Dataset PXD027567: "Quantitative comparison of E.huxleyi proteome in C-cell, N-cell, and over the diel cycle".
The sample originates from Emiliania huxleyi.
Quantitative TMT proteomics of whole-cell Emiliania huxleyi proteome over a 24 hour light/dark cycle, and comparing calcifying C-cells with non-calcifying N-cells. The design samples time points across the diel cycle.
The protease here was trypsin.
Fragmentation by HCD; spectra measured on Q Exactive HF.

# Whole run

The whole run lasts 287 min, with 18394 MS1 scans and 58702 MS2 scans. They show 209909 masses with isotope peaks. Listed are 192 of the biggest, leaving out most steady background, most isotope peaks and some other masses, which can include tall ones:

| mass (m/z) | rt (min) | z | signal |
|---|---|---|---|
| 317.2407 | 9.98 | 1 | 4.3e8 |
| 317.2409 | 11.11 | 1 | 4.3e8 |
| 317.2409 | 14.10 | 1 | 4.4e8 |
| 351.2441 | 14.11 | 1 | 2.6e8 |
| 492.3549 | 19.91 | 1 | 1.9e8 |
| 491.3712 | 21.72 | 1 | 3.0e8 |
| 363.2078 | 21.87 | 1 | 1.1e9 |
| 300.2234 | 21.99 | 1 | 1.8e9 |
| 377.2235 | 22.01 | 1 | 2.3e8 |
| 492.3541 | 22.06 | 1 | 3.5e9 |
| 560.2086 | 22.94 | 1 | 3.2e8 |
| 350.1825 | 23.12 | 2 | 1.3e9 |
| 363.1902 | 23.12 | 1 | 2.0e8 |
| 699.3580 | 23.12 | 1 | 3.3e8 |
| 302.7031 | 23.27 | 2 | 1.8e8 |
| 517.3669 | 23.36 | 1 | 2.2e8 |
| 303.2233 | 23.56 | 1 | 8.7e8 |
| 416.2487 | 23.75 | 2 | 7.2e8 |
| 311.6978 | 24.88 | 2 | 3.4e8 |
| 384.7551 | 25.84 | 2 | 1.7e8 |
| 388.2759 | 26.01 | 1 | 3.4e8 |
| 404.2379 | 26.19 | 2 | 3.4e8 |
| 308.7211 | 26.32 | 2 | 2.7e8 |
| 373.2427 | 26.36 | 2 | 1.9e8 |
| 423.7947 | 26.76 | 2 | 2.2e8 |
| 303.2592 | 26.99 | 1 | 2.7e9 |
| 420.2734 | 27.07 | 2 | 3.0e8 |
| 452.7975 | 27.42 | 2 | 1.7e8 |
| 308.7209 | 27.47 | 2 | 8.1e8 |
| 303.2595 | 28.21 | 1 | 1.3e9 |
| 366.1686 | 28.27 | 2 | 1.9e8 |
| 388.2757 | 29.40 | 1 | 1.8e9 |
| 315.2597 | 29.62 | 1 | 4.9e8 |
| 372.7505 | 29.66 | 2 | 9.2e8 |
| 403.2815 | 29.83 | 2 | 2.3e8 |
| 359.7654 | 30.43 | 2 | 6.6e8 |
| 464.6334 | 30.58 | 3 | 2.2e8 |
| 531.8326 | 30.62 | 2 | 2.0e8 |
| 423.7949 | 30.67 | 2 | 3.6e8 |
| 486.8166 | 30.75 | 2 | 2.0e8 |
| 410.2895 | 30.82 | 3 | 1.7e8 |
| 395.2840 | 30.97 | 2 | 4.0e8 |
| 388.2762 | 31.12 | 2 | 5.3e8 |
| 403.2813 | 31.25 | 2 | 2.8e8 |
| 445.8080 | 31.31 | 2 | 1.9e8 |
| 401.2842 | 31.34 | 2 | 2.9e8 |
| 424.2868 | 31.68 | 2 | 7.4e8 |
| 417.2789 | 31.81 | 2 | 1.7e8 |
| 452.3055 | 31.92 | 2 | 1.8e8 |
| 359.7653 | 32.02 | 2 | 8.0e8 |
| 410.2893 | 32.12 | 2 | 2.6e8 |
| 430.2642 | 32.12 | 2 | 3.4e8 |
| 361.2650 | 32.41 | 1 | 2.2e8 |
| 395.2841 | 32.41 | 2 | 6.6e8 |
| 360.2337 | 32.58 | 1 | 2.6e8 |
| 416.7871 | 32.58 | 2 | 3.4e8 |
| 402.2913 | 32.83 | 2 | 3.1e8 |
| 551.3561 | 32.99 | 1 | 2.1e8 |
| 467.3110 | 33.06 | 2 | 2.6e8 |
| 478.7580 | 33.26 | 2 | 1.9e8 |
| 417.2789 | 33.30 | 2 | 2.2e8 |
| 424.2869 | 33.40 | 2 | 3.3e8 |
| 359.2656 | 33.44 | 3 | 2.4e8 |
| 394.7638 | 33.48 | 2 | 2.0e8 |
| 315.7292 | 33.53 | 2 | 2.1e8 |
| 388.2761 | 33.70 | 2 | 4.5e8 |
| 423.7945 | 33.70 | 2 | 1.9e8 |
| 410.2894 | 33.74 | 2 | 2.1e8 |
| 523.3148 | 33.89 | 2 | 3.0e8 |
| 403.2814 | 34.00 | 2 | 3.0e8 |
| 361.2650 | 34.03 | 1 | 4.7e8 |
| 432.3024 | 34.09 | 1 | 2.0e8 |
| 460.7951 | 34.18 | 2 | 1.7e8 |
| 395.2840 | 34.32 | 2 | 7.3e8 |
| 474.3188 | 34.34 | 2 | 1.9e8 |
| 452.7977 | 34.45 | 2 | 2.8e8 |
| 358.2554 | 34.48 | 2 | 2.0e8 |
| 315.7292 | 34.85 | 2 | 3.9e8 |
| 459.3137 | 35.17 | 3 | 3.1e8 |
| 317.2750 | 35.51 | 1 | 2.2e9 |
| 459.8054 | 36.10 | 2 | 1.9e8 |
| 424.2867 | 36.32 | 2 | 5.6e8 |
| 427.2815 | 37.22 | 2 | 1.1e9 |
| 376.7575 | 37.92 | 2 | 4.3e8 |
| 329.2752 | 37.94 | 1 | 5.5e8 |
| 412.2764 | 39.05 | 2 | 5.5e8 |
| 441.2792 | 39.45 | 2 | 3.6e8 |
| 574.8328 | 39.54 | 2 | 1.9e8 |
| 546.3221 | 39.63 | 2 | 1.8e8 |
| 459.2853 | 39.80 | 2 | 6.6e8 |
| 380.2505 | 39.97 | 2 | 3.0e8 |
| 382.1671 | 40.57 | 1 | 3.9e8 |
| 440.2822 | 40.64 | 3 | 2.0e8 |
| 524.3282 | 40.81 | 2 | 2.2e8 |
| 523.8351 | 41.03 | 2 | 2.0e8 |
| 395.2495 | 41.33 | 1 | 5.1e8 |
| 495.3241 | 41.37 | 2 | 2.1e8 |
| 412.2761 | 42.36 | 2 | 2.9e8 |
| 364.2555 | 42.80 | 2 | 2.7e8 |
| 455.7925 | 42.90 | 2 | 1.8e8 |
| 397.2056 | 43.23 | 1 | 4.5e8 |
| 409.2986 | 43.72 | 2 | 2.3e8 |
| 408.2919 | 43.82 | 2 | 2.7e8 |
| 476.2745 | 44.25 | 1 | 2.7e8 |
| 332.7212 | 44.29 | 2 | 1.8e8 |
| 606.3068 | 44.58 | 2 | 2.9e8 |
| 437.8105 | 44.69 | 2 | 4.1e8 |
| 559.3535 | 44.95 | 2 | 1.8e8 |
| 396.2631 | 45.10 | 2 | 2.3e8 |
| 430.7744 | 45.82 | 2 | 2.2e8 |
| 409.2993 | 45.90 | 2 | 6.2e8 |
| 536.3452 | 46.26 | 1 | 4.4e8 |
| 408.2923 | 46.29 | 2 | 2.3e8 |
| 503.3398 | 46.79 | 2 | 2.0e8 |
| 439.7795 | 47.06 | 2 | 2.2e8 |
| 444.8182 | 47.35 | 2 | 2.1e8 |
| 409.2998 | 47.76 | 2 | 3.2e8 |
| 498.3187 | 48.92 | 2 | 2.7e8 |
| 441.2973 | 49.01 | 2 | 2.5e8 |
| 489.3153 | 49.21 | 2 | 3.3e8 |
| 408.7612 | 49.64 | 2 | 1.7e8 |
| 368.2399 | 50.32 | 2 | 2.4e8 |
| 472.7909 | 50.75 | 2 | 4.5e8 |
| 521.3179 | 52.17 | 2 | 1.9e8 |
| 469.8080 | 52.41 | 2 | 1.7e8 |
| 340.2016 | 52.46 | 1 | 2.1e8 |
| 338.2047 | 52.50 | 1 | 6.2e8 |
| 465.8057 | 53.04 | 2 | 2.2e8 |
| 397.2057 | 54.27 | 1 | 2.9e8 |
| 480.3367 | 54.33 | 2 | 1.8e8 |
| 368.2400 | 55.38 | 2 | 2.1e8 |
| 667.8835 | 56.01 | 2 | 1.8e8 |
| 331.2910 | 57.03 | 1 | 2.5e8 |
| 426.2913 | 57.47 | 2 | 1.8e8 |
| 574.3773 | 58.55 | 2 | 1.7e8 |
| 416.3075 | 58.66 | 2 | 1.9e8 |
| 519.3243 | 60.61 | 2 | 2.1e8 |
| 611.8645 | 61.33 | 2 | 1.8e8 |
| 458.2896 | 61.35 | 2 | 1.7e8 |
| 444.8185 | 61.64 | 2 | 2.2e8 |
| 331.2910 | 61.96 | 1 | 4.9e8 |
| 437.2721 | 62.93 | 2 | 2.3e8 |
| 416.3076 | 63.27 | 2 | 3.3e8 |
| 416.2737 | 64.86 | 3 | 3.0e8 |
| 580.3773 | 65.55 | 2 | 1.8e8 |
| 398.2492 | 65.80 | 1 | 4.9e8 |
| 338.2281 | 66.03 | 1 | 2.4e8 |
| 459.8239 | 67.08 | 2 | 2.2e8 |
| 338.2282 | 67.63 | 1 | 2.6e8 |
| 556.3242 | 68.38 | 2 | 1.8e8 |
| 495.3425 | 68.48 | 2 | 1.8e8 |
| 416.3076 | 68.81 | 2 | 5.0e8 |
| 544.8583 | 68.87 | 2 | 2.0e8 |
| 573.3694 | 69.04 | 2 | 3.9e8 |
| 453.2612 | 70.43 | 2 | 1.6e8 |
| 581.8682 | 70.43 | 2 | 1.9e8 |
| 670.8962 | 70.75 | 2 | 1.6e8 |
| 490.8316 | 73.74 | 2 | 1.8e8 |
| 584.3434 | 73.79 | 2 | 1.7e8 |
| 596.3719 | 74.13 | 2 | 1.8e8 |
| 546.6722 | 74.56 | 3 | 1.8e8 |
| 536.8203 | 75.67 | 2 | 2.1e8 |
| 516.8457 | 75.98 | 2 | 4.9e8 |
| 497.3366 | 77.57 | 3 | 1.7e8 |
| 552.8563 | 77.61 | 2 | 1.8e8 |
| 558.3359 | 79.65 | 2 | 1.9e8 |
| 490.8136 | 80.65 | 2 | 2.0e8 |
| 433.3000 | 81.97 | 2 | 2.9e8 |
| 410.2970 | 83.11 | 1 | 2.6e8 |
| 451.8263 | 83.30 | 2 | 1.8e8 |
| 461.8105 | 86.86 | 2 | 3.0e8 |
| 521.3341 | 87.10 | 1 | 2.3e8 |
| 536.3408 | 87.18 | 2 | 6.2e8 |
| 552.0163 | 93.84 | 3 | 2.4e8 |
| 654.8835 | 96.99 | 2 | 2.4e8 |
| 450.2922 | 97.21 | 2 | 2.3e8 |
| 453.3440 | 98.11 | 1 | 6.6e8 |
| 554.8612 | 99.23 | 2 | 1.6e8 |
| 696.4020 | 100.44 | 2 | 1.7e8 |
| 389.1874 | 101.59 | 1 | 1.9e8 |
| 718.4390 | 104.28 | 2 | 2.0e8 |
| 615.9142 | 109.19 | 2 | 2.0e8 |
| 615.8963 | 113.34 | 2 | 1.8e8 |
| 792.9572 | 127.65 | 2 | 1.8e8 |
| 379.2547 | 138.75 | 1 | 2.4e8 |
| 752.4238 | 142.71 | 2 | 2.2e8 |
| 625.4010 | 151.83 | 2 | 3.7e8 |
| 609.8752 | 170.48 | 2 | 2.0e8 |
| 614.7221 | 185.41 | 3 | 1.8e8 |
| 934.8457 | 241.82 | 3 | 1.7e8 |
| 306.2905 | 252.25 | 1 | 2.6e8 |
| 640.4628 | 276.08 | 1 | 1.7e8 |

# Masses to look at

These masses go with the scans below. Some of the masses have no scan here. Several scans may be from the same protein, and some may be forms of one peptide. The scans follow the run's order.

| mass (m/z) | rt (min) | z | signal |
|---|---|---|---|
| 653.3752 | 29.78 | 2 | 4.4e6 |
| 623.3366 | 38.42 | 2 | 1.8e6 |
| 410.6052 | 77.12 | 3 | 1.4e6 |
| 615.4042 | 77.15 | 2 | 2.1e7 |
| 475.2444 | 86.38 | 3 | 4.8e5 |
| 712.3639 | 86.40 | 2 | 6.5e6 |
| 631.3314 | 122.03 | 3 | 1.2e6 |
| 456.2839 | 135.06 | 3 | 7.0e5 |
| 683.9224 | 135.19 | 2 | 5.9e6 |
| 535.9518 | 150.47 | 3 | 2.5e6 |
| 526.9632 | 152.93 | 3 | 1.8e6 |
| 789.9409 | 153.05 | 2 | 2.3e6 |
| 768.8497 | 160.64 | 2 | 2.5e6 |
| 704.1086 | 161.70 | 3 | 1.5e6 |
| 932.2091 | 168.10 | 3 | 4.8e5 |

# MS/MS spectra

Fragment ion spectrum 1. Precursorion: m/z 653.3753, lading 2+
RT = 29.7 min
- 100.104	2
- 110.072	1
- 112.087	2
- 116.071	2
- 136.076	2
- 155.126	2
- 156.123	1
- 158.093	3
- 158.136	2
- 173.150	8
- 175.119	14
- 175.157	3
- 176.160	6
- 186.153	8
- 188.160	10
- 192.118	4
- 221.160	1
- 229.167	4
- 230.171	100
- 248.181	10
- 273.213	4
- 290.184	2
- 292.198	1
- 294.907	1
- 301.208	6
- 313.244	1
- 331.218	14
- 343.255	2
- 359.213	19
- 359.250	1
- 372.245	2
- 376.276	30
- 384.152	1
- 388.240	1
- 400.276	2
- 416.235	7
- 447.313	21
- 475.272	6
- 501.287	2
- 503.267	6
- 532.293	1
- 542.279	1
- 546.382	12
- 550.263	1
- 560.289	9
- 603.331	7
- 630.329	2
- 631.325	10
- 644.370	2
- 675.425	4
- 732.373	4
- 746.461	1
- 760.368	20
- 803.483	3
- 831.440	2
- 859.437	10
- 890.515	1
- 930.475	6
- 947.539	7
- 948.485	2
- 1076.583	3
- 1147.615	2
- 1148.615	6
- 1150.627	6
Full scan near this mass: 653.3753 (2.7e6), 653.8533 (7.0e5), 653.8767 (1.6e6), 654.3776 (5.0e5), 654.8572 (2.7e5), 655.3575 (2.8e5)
Sequence: (+229.16)-EGSGAEVAK(+229.16)
Assignment confidence: secure, 99%
Protein: peptidylprolyl isomerase (EMIHUDRAFT_445648, R1BY65)
Peak annotations: whole tag (230.17), y_1+ (376.28), y_2+ (447.31), b_6+ (760.37), b_1+ (359.21), a_1+ (331.22), y_3+ (546.38), b_7+ (859.44), b_5+ (631.33), b_4+ (560.29), y_8+ (947.54), b_2+ (416.24), a_5+ (603.33), b_8+ (930.48), a_3+ (475.27), b_3+ (503.27), a_6+ (732.37), y_4+ (675.43), y_6+ (803.48), parent-H2O++ (644.37), a_7+ (831.44), y_5+ (746.46), y_7+ (890.52), a_2+ (388.24), y_1-NH3+ (359.25), b_4-H2O+ (542.28), a_4+ (532.29)

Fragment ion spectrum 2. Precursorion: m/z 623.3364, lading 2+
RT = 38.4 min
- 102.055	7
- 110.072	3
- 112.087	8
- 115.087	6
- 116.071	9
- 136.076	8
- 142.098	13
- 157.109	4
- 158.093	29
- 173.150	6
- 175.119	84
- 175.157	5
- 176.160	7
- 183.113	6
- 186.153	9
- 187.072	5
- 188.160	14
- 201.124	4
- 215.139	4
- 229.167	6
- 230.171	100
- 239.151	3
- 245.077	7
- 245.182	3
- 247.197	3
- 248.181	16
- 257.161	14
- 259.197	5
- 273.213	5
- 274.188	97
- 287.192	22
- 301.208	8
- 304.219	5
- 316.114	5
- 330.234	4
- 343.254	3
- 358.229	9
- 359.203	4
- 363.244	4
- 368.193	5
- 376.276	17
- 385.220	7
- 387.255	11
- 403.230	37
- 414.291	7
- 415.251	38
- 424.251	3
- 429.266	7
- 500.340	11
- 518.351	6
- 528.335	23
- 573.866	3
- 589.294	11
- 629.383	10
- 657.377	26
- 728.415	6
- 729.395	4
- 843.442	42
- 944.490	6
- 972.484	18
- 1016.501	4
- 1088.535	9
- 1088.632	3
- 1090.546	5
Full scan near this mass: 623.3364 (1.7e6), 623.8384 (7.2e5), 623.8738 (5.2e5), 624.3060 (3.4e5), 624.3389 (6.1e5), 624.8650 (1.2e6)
Sequence: (+229.16)-GQLEADEVR
Assignment confidence: secure, 99%
Protein: Ammonium transporter (EHUX00137_LOCUS33238, A0A7S3WT26)
Peak annotations: whole tag (230.17), y_2+ (274.19), y_1+ (175.12), b_6+ (843.44), b_2+ (415.25), y_3+ (403.23), y_1-NH3+ (158.09), b_4+ (657.38), b_3+ (528.34), b_1+ (287.19), b_7+ (972.48), y_2-NH3+ (257.16), a_3+ (500.34), y_5+ (589.29), a_2+ (387.26), a_4+ (629.38), R-NH3 immonium (112.09), int(DE) (245.08), y_3-H2O+ (385.22), E immonium (102.06), b_5+ (728.42), a_7+ (944.49), int(AD) (187.07), a_1+ (259.20), int(EAD) (316.11), y_1-H2O+ (157.11)

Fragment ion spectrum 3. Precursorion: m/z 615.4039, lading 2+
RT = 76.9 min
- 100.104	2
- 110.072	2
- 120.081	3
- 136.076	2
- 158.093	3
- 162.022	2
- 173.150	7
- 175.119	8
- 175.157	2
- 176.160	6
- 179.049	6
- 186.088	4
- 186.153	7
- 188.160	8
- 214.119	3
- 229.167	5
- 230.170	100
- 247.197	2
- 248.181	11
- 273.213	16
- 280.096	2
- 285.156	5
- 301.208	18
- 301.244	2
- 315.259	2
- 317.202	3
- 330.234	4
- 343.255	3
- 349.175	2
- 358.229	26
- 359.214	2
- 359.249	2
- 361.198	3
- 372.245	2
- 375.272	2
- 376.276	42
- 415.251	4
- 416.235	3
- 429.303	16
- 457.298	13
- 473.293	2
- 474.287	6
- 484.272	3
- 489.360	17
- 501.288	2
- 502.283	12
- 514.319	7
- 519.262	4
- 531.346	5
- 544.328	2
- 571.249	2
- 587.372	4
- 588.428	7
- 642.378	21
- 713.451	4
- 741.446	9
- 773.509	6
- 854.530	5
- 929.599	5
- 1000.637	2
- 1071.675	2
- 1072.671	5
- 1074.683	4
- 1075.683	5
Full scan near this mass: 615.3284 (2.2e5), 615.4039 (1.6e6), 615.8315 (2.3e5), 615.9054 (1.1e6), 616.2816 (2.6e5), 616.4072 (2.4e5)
Sequence: (+229.16)-AGVGQVIK(+229.16)
Assignment confidence: secure, 99%
Protein: peptidylprolyl isomerase (EMIHUDRAFT_445648, R1BY65)
Peak annotations: whole tag (230.17), y_1+ (376.28), b_2+ (358.23), b_5+ (642.38), b_1+ (301.21), y_2+ (489.36), a_1+ (273.21), a_3+ (429.30), b_3+ (457.30), b_6+ (741.45), y_3+ (588.43), b_4+ (514.32), y_5+ (773.51), b_7+ (854.53), y_7+ (929.60), int(VGQ) (285.16), a_6+ (713.45), a_2+ (330.23), int(GQ) (186.09), int(GQ-CO) (158.09), int(GVG) (214.12), y_1-NH3+ (359.25)

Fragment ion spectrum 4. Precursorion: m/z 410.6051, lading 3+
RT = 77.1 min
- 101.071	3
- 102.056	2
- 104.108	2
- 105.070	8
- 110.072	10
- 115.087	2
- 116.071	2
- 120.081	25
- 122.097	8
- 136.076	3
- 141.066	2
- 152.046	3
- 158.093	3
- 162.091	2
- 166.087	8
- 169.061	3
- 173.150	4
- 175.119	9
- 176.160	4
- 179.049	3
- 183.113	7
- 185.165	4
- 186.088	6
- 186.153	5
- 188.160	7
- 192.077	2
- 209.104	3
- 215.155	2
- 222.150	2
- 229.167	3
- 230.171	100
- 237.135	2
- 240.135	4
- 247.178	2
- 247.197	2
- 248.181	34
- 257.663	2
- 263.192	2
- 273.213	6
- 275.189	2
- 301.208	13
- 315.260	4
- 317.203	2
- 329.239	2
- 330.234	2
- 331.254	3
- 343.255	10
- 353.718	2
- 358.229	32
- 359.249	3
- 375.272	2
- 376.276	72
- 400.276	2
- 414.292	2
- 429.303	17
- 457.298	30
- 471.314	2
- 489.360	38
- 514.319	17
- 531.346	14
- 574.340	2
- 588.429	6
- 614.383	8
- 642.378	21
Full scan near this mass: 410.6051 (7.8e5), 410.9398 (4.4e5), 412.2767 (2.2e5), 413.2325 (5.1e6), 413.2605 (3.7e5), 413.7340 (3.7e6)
The same neutral mass as scan 3, in a different charge state and at about the same time. The peaks in common include that scan's b_1+, b_2+, b_3+, b_4+, b_5+, y_1+, y_2+ and y_3+.
Sequence: (+229.16)-AGVGQVIK(+229.16)
Assignment confidence: secure, 99%
Protein: peptidylprolyl isomerase (EMIHUDRAFT_445648, R1BY65)
Peak annotations: whole tag (230.17), y_1+ (376.28), y_2+ (489.36), b_2+ (358.23), b_3+ (457.30), b_5+ (642.38), b_4+ (514.32), a_3+ (429.30), b_1+ (301.21), a_5+ (614.38), a_1+ (273.21), y_3+ (588.43), int(GQ) (186.09), int(GQ-CO) (158.09), y_1-NH3+ (359.25), Q immonium (101.07), a_2+ (330.23)

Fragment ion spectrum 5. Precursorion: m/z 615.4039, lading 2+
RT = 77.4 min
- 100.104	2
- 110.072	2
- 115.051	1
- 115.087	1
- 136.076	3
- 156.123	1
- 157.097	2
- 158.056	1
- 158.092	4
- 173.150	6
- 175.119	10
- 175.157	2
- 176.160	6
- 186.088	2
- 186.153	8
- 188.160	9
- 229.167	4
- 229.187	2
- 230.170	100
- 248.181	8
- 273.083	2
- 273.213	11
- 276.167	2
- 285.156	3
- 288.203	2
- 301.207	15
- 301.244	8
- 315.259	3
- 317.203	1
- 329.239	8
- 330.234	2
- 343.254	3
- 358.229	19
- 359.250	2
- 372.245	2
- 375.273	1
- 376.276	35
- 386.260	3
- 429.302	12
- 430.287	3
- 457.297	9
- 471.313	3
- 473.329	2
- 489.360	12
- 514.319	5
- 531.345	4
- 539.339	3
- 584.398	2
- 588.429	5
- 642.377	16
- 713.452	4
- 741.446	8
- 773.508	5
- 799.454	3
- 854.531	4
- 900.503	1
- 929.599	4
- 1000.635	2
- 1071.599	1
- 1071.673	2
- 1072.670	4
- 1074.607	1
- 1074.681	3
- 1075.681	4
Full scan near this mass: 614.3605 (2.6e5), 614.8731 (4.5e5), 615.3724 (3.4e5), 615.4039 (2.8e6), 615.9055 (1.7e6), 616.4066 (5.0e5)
The same precursor as scan 3. Shared peaks include scan 3's b_5+, b_6+, b_7+, y_1+, y_2+, y_3+, y_5+ and y_7+.
Sequence: (+229.16)-AGVGQVIK(+229.16)
Assignment confidence: secure, 99%
Protein: peptidylprolyl isomerase (EMIHUDRAFT_445648, R1BY65)
Peak annotations: whole tag (230.17), y_1+ (376.28), b_2+ (358.23), b_5+ (642.38), b_1+ (301.21), a_3+ (429.30), y_2+ (489.36), a_1+ (273.21), b_3+ (457.30), b_6+ (741.45), b_4+ (514.32), y_3+ (588.43), y_5+ (773.51), y_7+ (929.60), b_7+ (854.53), a_6+ (713.45), int(VGQ) (285.16), a_2+ (330.23), y_1-NH3+ (359.25)

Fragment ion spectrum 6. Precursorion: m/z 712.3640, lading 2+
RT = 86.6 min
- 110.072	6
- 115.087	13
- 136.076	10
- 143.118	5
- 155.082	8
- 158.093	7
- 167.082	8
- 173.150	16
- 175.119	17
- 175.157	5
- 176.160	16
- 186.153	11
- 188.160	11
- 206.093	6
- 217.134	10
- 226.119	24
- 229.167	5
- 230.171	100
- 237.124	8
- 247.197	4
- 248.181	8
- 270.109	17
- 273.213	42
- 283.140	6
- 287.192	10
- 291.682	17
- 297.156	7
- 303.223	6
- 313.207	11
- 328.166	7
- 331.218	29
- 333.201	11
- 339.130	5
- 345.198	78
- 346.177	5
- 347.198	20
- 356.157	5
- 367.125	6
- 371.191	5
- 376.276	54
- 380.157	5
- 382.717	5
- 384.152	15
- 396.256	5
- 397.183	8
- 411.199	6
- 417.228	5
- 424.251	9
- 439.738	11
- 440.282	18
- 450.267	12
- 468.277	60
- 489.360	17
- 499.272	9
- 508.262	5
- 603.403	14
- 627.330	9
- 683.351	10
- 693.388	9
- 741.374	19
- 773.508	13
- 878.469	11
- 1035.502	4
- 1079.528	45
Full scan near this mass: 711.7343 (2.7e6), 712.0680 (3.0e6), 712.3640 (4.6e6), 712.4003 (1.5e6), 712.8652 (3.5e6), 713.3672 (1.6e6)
Sequence: (+229.16)-DPGQNPFTYR
Assignment confidence: secure, 99%
Protein: peptidylprolyl isomerase (EMIHUDRAFT_445648, R1BY65)
Peak annotations: whole tag (230.17), b_1+ (345.20), y_9+ (1079.53), b_5+ (741.37), y_1+ (175.12), Y immonium (136.08), y_5+ (683.35), b_4+ (627.33), b_3+ (499.27), int(PGQN) (397.18), int(PFT-H2O) (328.17), y_1-NH3+ (158.09), int(PGQ) (283.14), int(PFT) (346.18)
Likely co-fragmented peptide: (+229.16)-THPQANPGDNVGLNIK(+229.16) (3+), giving y_1+ (376.28), b_2+ (468.28), y_2+ (489.36), y_3+ (603.40), b_4+ (693.39), y_5+ (773.51), b_6+ (878.47)

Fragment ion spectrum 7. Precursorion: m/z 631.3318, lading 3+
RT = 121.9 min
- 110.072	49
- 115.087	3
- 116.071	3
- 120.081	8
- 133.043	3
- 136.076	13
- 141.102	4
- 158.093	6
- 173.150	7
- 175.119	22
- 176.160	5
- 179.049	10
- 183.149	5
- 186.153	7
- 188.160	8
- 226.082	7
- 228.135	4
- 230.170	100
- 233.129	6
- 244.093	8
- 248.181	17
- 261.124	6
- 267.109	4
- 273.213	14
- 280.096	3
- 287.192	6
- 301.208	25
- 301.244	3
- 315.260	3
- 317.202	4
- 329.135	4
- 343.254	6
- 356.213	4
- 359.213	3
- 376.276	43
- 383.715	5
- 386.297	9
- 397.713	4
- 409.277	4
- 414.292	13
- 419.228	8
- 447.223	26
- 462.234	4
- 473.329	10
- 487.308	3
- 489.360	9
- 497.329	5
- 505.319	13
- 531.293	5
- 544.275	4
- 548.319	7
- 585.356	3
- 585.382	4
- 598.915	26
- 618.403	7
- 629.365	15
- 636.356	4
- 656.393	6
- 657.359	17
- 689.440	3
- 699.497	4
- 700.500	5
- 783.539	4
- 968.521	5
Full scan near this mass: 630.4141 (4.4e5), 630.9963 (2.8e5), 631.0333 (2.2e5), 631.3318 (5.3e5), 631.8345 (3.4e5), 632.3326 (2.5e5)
Sequence: (+229.16)-GC(+57.02)PLHEGYTVPYLR picked at isotope +1
Assignment confidence: secure, 99%
Protein: Uncharacterized protein (EHUX00137_LOCUS37067, A0A7S3WWY1)
Peak annotations: whole tag (230.17), H immonium (110.07), b_2+ (447.22), y_1+ (175.12), b_4+ (657.36), a_4+ (629.37), Y immonium (136.08), a_2+ (419.23), y_4+ (548.32), b_1+ (287.19), y_1-NH3+ (158.09), y_8+ (968.52), y_4-NH3+ (531.29), b_5++ (397.71), b_3+ (544.28), b_6++ (462.23), C(cam) immonium (133.04)

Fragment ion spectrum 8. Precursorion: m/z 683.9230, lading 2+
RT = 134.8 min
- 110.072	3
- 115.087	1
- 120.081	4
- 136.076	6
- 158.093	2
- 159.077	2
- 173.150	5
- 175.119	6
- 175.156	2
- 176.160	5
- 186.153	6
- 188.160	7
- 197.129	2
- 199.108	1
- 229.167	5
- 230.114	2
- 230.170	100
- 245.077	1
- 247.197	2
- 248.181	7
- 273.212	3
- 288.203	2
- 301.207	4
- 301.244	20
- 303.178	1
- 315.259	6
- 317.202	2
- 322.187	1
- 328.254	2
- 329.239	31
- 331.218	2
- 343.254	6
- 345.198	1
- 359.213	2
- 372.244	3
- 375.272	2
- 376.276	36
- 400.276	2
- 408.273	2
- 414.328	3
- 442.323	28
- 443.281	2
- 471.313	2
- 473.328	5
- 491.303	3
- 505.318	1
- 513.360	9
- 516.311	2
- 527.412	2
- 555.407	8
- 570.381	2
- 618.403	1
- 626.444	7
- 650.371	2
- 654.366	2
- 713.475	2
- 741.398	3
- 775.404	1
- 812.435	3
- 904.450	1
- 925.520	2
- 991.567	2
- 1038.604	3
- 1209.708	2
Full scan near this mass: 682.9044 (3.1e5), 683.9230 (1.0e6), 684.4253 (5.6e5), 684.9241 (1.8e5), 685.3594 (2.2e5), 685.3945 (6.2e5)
Sequence: (+229.16)-VLLASYDK(+229.16)
Assignment confidence: secure, 99%
Protein: Uncharacterized protein (EHUX00137_LOCUS37067, A0A7S3WWY1)
Peak annotations: whole tag (230.17), y_1+ (376.28), b_1+ (329.24), b_2+ (442.32), a_1+ (301.24), b_3+ (555.41), b_4+ (626.44), Y immonium (136.08), y_4+ (741.40), a_2+ (414.33), y_2+ (491.30), y_7+ (1038.60), y_5+ (812.44), y_3+ (654.37), y_6+ (925.52), b_7+ (991.57), a_3+ (527.41), b_5+ (713.48), int(AS) (159.08)

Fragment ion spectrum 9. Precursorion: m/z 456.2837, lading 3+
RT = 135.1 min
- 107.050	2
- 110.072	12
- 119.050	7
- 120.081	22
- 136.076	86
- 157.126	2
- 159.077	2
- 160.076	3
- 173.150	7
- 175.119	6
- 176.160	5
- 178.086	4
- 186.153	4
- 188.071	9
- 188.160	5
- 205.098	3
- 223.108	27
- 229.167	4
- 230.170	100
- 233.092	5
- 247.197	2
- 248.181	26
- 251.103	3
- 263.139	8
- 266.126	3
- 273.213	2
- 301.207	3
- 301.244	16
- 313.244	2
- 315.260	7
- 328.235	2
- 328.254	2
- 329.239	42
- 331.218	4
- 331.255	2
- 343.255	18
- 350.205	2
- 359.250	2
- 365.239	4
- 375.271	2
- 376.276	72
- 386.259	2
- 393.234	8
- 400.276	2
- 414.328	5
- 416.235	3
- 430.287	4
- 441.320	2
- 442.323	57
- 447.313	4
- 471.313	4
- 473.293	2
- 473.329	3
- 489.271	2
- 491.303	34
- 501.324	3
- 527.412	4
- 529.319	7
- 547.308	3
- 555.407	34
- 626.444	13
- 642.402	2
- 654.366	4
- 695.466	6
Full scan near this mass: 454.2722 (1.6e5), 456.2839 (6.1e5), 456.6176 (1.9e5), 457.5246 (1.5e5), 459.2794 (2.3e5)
The same neutral mass as scan 8, at another charge and at about the same time. Recurring here: scan 8's b_1+, b_2+, b_3+, b_4+, y_1+, y_2+ and y_3+.
Sequence: (+229.16)-VLLASYDK(+229.16)
Assignment confidence: secure, 99%
Protein: Uncharacterized protein (EHUX00137_LOCUS37067, A0A7S3WWY1)
Peak annotations: whole tag (230.17), Y immonium (136.08), y_1+ (376.28), b_2+ (442.32), b_1+ (329.24), b_3+ (555.41), y_2+ (491.30), int(SY-CO) (223.11), a_1+ (301.24), b_4+ (626.44), b_5-H2O+ (695.47), int(SY-H2O) (233.09), a_2+ (414.33), a_3+ (527.41), y_3+ (654.37), int(SY) (251.10), y_2-H2O+ (473.29), y_1-NH3+ (359.25), int(AS) (159.08)

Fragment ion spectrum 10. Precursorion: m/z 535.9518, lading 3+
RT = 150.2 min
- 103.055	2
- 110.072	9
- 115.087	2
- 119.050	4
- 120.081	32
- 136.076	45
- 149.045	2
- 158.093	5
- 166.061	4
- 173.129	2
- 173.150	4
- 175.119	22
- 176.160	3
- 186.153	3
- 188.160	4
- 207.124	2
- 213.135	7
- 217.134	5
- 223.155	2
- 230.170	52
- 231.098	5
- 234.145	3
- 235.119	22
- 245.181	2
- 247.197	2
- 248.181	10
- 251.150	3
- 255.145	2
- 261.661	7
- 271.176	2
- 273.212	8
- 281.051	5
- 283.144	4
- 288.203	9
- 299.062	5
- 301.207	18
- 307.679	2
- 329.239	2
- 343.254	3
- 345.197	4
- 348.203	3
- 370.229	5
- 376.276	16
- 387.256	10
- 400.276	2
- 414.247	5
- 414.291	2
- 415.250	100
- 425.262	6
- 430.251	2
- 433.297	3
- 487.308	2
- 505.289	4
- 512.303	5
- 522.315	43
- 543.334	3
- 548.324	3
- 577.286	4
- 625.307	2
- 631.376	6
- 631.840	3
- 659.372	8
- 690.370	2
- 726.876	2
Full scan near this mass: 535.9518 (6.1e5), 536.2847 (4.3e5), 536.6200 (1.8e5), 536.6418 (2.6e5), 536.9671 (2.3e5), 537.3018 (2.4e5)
Sequence: (+229.16)-ANPFYFDPHLR
Assignment confidence: secure, 99%
Protein: Uncharacterized protein (EHUX00137_LOCUS37067, A0A7S3WWY1)
Peak annotations: b_2+ (415.25), whole tag (230.17), Y immonium (136.08), y_4+ (522.32), F immonium (120.08), y_1+ (175.12), int(PH) (235.12), b_1+ (301.21), a_2+ (387.26), y_2+ (288.20), H immonium (110.07), b_4+ (659.37), a_1+ (273.21), y_4++ (261.66), y_3++ (213.14), y_3+ (425.26), a_4+ (631.38), y_1-NH3+ (158.09), b_3+ (512.30), y_4-NH3+ (505.29), int(HL) (251.15), int(PHL) (348.20), int(PH-CO) (207.12), y_2-NH3+ (271.18), int(HL-CO) (223.16)

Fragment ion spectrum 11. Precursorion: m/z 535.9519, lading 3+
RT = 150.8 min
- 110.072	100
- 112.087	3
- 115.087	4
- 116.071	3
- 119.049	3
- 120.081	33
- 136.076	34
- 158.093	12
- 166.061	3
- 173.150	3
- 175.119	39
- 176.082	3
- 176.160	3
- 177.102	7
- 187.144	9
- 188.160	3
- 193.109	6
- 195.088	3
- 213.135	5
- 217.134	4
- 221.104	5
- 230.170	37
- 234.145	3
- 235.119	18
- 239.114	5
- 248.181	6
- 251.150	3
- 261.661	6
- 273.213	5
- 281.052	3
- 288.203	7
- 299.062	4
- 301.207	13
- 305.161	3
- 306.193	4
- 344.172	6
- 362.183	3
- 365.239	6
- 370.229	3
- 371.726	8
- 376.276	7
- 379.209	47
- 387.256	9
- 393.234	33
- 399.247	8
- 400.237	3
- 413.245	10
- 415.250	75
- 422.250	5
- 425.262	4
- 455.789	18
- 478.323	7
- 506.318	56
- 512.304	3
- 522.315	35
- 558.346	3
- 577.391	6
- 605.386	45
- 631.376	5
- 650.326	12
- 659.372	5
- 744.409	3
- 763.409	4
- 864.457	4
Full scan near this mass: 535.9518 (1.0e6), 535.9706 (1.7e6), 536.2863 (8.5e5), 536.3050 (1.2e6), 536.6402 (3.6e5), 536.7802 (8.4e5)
The same precursor as scan 10. The peaks in common include that scan's b_3+, b_4+, y_1+, y_2+, y_3+, y_3++, y_4+ and y_4++.
Sequence: (+229.16)-ANPFYFDPHLR
Assignment confidence: secure, 99%
Protein: Uncharacterized protein (EHUX00137_LOCUS37067, A0A7S3WWY1)
Peak annotations: H immonium (110.07), b_2+ (415.25), y_1+ (175.12), whole tag (230.17), y_4+ (522.32), Y immonium (136.08), F immonium (120.08), int(PH) (235.12), b_1+ (301.21), y_1-NH3+ (158.09), a_2+ (387.26), y_2+ (288.20), y_4++ (261.66), b_4+ (659.37), a_1+ (273.21), a_4+ (631.38), y_3++ (213.14), y_3+ (425.26), b_3+ (512.30), R-NH3 immonium (112.09), int(HL) (251.15)
Likely co-fragmented peptide: (+229.16)-YLVHTLGVDGFR (3+), giving y_3+ (379.21), b_2+ (506.32), b_3+ (605.39), y_6+ (650.33), y_7+ (763.41), y_8+ (864.46)

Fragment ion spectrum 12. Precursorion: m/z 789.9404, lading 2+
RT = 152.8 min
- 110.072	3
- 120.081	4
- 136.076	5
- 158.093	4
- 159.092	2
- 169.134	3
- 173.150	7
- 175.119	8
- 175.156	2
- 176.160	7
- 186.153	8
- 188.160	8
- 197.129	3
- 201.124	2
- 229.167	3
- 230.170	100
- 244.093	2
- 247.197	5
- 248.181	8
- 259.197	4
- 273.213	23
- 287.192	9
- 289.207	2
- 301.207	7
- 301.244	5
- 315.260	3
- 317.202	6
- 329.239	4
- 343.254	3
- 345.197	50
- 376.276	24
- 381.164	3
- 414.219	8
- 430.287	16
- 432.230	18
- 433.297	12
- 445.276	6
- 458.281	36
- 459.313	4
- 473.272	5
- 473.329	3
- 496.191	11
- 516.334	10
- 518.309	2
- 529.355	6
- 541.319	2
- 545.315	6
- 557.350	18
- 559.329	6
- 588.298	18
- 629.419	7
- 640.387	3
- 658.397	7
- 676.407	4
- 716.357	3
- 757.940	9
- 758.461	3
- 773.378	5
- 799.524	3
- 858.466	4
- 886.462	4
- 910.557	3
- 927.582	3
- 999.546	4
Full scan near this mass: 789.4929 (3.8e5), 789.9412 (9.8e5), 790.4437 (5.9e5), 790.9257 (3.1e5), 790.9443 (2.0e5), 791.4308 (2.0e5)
Sequence: (+229.16)-GWDQGLLGM(+15.99)K(+229.16)
Assignment confidence: probable, 85%
Protein: peptidylprolyl isomerase (EMIHUDRAFT_445648, R1BY65)
Peak annotations: whole tag (230.17), y_1+ (376.28), b_3+ (588.30), y_3-CH4SO+ (516.33), b_1+ (287.19), parent-CH4SO++ (757.94), y_4-CH4SO+ (629.42), a_2+ (445.28), b_2+ (473.27), b_5+ (773.38), b_6+ (886.46), a_6+ (858.47), y_2-CH4SO+ (459.31), b_7+ (999.55), a_1+ (259.20), y_7-CH4SO+ (927.58), y_6-CH4SO+ (799.52), b_4+ (716.36), W immonium (159.09)

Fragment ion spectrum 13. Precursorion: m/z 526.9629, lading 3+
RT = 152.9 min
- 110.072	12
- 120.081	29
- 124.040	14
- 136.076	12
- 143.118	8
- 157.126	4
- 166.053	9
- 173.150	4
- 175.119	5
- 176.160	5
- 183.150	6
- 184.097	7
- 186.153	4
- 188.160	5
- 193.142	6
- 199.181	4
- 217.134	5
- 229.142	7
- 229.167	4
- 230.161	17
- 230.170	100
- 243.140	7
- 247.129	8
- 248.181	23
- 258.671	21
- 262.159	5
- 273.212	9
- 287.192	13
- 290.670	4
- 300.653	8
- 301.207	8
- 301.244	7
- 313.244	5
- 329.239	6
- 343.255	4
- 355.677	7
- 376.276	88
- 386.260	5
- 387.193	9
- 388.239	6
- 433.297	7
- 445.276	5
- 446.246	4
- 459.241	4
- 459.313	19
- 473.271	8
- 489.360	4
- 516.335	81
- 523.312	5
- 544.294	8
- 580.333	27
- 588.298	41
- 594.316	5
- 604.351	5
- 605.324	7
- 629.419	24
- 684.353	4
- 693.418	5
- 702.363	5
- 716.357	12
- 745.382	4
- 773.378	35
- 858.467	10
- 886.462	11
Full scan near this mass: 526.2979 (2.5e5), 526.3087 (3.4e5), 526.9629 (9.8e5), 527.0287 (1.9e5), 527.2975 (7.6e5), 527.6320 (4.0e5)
The same neutral mass as scan 12, at another charge and at about the same time. Recurring here: that scan's b_1+, b_2+, b_3+, b_4+, b_5+, b_6+ and y_1+.
Sequence: (+229.16)-GWDQGLLGM(+15.99)K(+229.16)
Assignment confidence: secure, 99%
Protein: peptidylprolyl isomerase (EMIHUDRAFT_445648, R1BY65)
Peak annotations: whole tag (230.17), y_1+ (376.28), y_3-CH4SO+ (516.34), b_3+ (588.30), b_5+ (773.38), y_3+ (580.33), y_4-CH4SO+ (629.42), y_3-CH4SO++ (258.67), y_2-CH4SO+ (459.31), y_2-CH4SO++ (230.16), b_1+ (287.19), b_4+ (716.36), b_6+ (886.46), a_6+ (858.47), b_2+ (473.27), y_2++ (262.16), y_2+ (523.31), a_2+ (445.28), y_4+ (693.42), a_5+ (745.38), y_3++ (290.67)

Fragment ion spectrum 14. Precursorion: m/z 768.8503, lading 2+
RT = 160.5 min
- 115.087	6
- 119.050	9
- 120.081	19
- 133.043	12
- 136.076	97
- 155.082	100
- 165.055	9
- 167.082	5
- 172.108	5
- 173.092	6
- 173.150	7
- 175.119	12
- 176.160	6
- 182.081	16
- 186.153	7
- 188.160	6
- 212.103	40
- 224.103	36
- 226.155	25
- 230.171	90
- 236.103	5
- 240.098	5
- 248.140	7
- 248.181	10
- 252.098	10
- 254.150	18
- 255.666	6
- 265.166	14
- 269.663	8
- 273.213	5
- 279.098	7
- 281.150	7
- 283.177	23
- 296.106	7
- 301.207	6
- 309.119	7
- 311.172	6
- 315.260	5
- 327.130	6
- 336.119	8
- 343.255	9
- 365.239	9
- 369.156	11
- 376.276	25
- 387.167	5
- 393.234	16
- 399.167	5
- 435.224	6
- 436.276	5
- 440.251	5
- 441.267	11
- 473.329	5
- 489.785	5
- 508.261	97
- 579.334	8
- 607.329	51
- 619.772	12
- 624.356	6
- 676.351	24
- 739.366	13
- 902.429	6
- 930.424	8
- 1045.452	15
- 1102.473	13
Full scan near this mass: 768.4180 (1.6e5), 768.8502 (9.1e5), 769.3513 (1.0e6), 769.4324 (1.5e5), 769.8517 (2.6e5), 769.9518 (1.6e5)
Sequence: (+229.16)-YDVC(+57.02)YDGPGVY
Assignment confidence: probable, 95%
Protein: Uncharacterized protein (EHUX00137_LOCUS37067, A0A7S3WWY1)
Peak annotations: b_2+ (508.26), Y immonium (136.08), whole tag (230.17), b_3+ (607.33), int(GPG) (212.10), int(PGV) (254.15), b_1+ (393.23), y_1+ (182.08), b_6+ (1045.45), b_7+ (1102.47), C(cam) immonium (133.04), a_1+ (365.24), b_5+ (930.42), int(YDG) (336.12), a_3+ (579.33), y_2+ (281.15), a_5+ (902.43), y_4+ (435.22), int(DGPG) (327.13), int(GPGV) (311.17)

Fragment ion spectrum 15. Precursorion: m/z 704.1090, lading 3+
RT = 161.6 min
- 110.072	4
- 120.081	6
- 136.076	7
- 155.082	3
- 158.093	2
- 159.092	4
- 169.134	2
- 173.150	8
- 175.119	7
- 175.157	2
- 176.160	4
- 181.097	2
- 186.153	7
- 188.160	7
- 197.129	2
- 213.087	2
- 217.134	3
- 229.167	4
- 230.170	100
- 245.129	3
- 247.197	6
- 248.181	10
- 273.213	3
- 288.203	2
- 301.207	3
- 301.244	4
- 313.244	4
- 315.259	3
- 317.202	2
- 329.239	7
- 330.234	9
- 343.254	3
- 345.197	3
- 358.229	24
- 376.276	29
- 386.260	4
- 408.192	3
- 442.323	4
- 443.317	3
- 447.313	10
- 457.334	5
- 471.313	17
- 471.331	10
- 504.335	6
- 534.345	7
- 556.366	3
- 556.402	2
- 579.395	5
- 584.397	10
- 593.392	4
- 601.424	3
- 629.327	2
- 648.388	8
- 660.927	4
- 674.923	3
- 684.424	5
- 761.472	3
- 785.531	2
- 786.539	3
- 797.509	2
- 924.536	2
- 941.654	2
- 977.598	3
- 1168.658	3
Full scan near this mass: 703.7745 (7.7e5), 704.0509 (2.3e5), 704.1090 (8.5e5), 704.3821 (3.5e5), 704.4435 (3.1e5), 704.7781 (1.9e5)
Sequence: (+229.16)-QLIK(+229.16)PFYINSAK(+229.16) picked at isotope +1
Assignment confidence: secure, 99%
Protein: Uncharacterized protein (EHUX00137_LOCUS37067, A0A7S3WWY1)
Peak annotations: whole tag (230.17), y_1+ (376.28), b_1+ (358.23), b_2+ (471.31), y_2+ (447.31), b_3+ (584.40), b_4++ (471.33), a_1+ (330.23), y_4+ (648.39), Y immonium (136.08), y_3+ (534.35), F immonium (120.08), b_6++ (593.39), y_8+ (1168.66), y_5+ (761.47), int(PFY) (408.19), b_7++ (674.92), a_2+ (443.32), y_6+ (924.54), a_3+ (556.40), b_4+ (941.65)

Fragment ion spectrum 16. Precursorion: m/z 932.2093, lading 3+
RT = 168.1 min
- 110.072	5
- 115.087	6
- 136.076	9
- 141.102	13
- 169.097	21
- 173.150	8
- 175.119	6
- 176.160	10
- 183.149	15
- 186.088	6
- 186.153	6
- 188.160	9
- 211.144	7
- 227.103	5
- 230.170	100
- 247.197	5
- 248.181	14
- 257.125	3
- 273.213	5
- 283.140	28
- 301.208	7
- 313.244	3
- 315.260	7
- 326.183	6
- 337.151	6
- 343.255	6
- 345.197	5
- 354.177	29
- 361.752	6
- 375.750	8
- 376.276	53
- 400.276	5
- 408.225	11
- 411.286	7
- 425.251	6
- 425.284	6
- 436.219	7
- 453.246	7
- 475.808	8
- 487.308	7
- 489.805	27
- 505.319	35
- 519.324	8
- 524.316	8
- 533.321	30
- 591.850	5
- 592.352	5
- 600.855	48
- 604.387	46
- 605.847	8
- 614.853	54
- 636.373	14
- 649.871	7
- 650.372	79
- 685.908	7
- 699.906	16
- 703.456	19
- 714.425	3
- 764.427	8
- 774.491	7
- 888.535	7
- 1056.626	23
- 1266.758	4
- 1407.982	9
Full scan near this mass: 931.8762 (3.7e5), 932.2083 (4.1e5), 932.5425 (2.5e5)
Sequence: unassigned

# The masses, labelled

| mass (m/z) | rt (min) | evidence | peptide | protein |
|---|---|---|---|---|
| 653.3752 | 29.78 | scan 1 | (+229.16)-EGSGAEVAK(+229.16) | peptidylprolyl isomerase (R1BY65) |
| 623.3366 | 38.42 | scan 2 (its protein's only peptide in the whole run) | (+229.16)-GQLEADEVR | Ammonium transporter (A0A7S3WT26) (rests on one peptide) |
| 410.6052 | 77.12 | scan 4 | (+229.16)-AGVGQVIK(+229.16) | peptidylprolyl isomerase (R1BY65) |
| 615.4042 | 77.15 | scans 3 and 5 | (+229.16)-AGVGQVIK(+229.16) | peptidylprolyl isomerase (R1BY65) |
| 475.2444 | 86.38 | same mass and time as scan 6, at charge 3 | (+229.16)-DPGQNPFTYR | peptidylprolyl isomerase (R1BY65) |
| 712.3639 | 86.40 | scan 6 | (+229.16)-DPGQNPFTYR | peptidylprolyl isomerase (R1BY65) |
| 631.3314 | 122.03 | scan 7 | (+229.16)-GC(+57.02)PLHEGYTVPYLR picked at isotope +1 | Uncharacterized protein (A0A7S3WWY1) |
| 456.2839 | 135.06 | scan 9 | (+229.16)-VLLASYDK(+229.16) | Uncharacterized protein (A0A7S3WWY1) |
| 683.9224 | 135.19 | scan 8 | (+229.16)-VLLASYDK(+229.16) | Uncharacterized protein (A0A7S3WWY1) |
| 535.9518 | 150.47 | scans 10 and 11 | (+229.16)-ANPFYFDPHLR | Uncharacterized protein (A0A7S3WWY1) |
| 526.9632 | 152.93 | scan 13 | (+229.16)-GWDQGLLGM(+15.99)K(+229.16) | peptidylprolyl isomerase (R1BY65) |
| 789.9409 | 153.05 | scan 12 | (+229.16)-GWDQGLLGM(+15.99)K(+229.16) | peptidylprolyl isomerase (R1BY65) |
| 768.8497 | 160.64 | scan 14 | (+229.16)-YDVC(+57.02)YDGPGVY | Uncharacterized protein (A0A7S3WWY1) |
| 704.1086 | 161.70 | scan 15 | (+229.16)-QLIK(+229.16)PFYINSAK(+229.16) picked at isotope +1 | Uncharacterized protein (A0A7S3WWY1) |
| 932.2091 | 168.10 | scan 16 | unknown | - |

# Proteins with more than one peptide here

- Scans 1, 3, 4, 5, 6, 12 and 13: 4 peptides of peptidylprolyl isomerase (EMIHUDRAFT_445648, R1BY65). These scans cover residues 18-26 and 50-77 of its 118 residues.
- Scans 7, 8, 9, 10, 11, 14 and 15: 5 peptides of Uncharacterized protein (EHUX00137_LOCUS37067, A0A7S3WWY1). These scans cover residues 103-113, 133-144, 180-193, 197-204 and 245-255 of its 255 residues.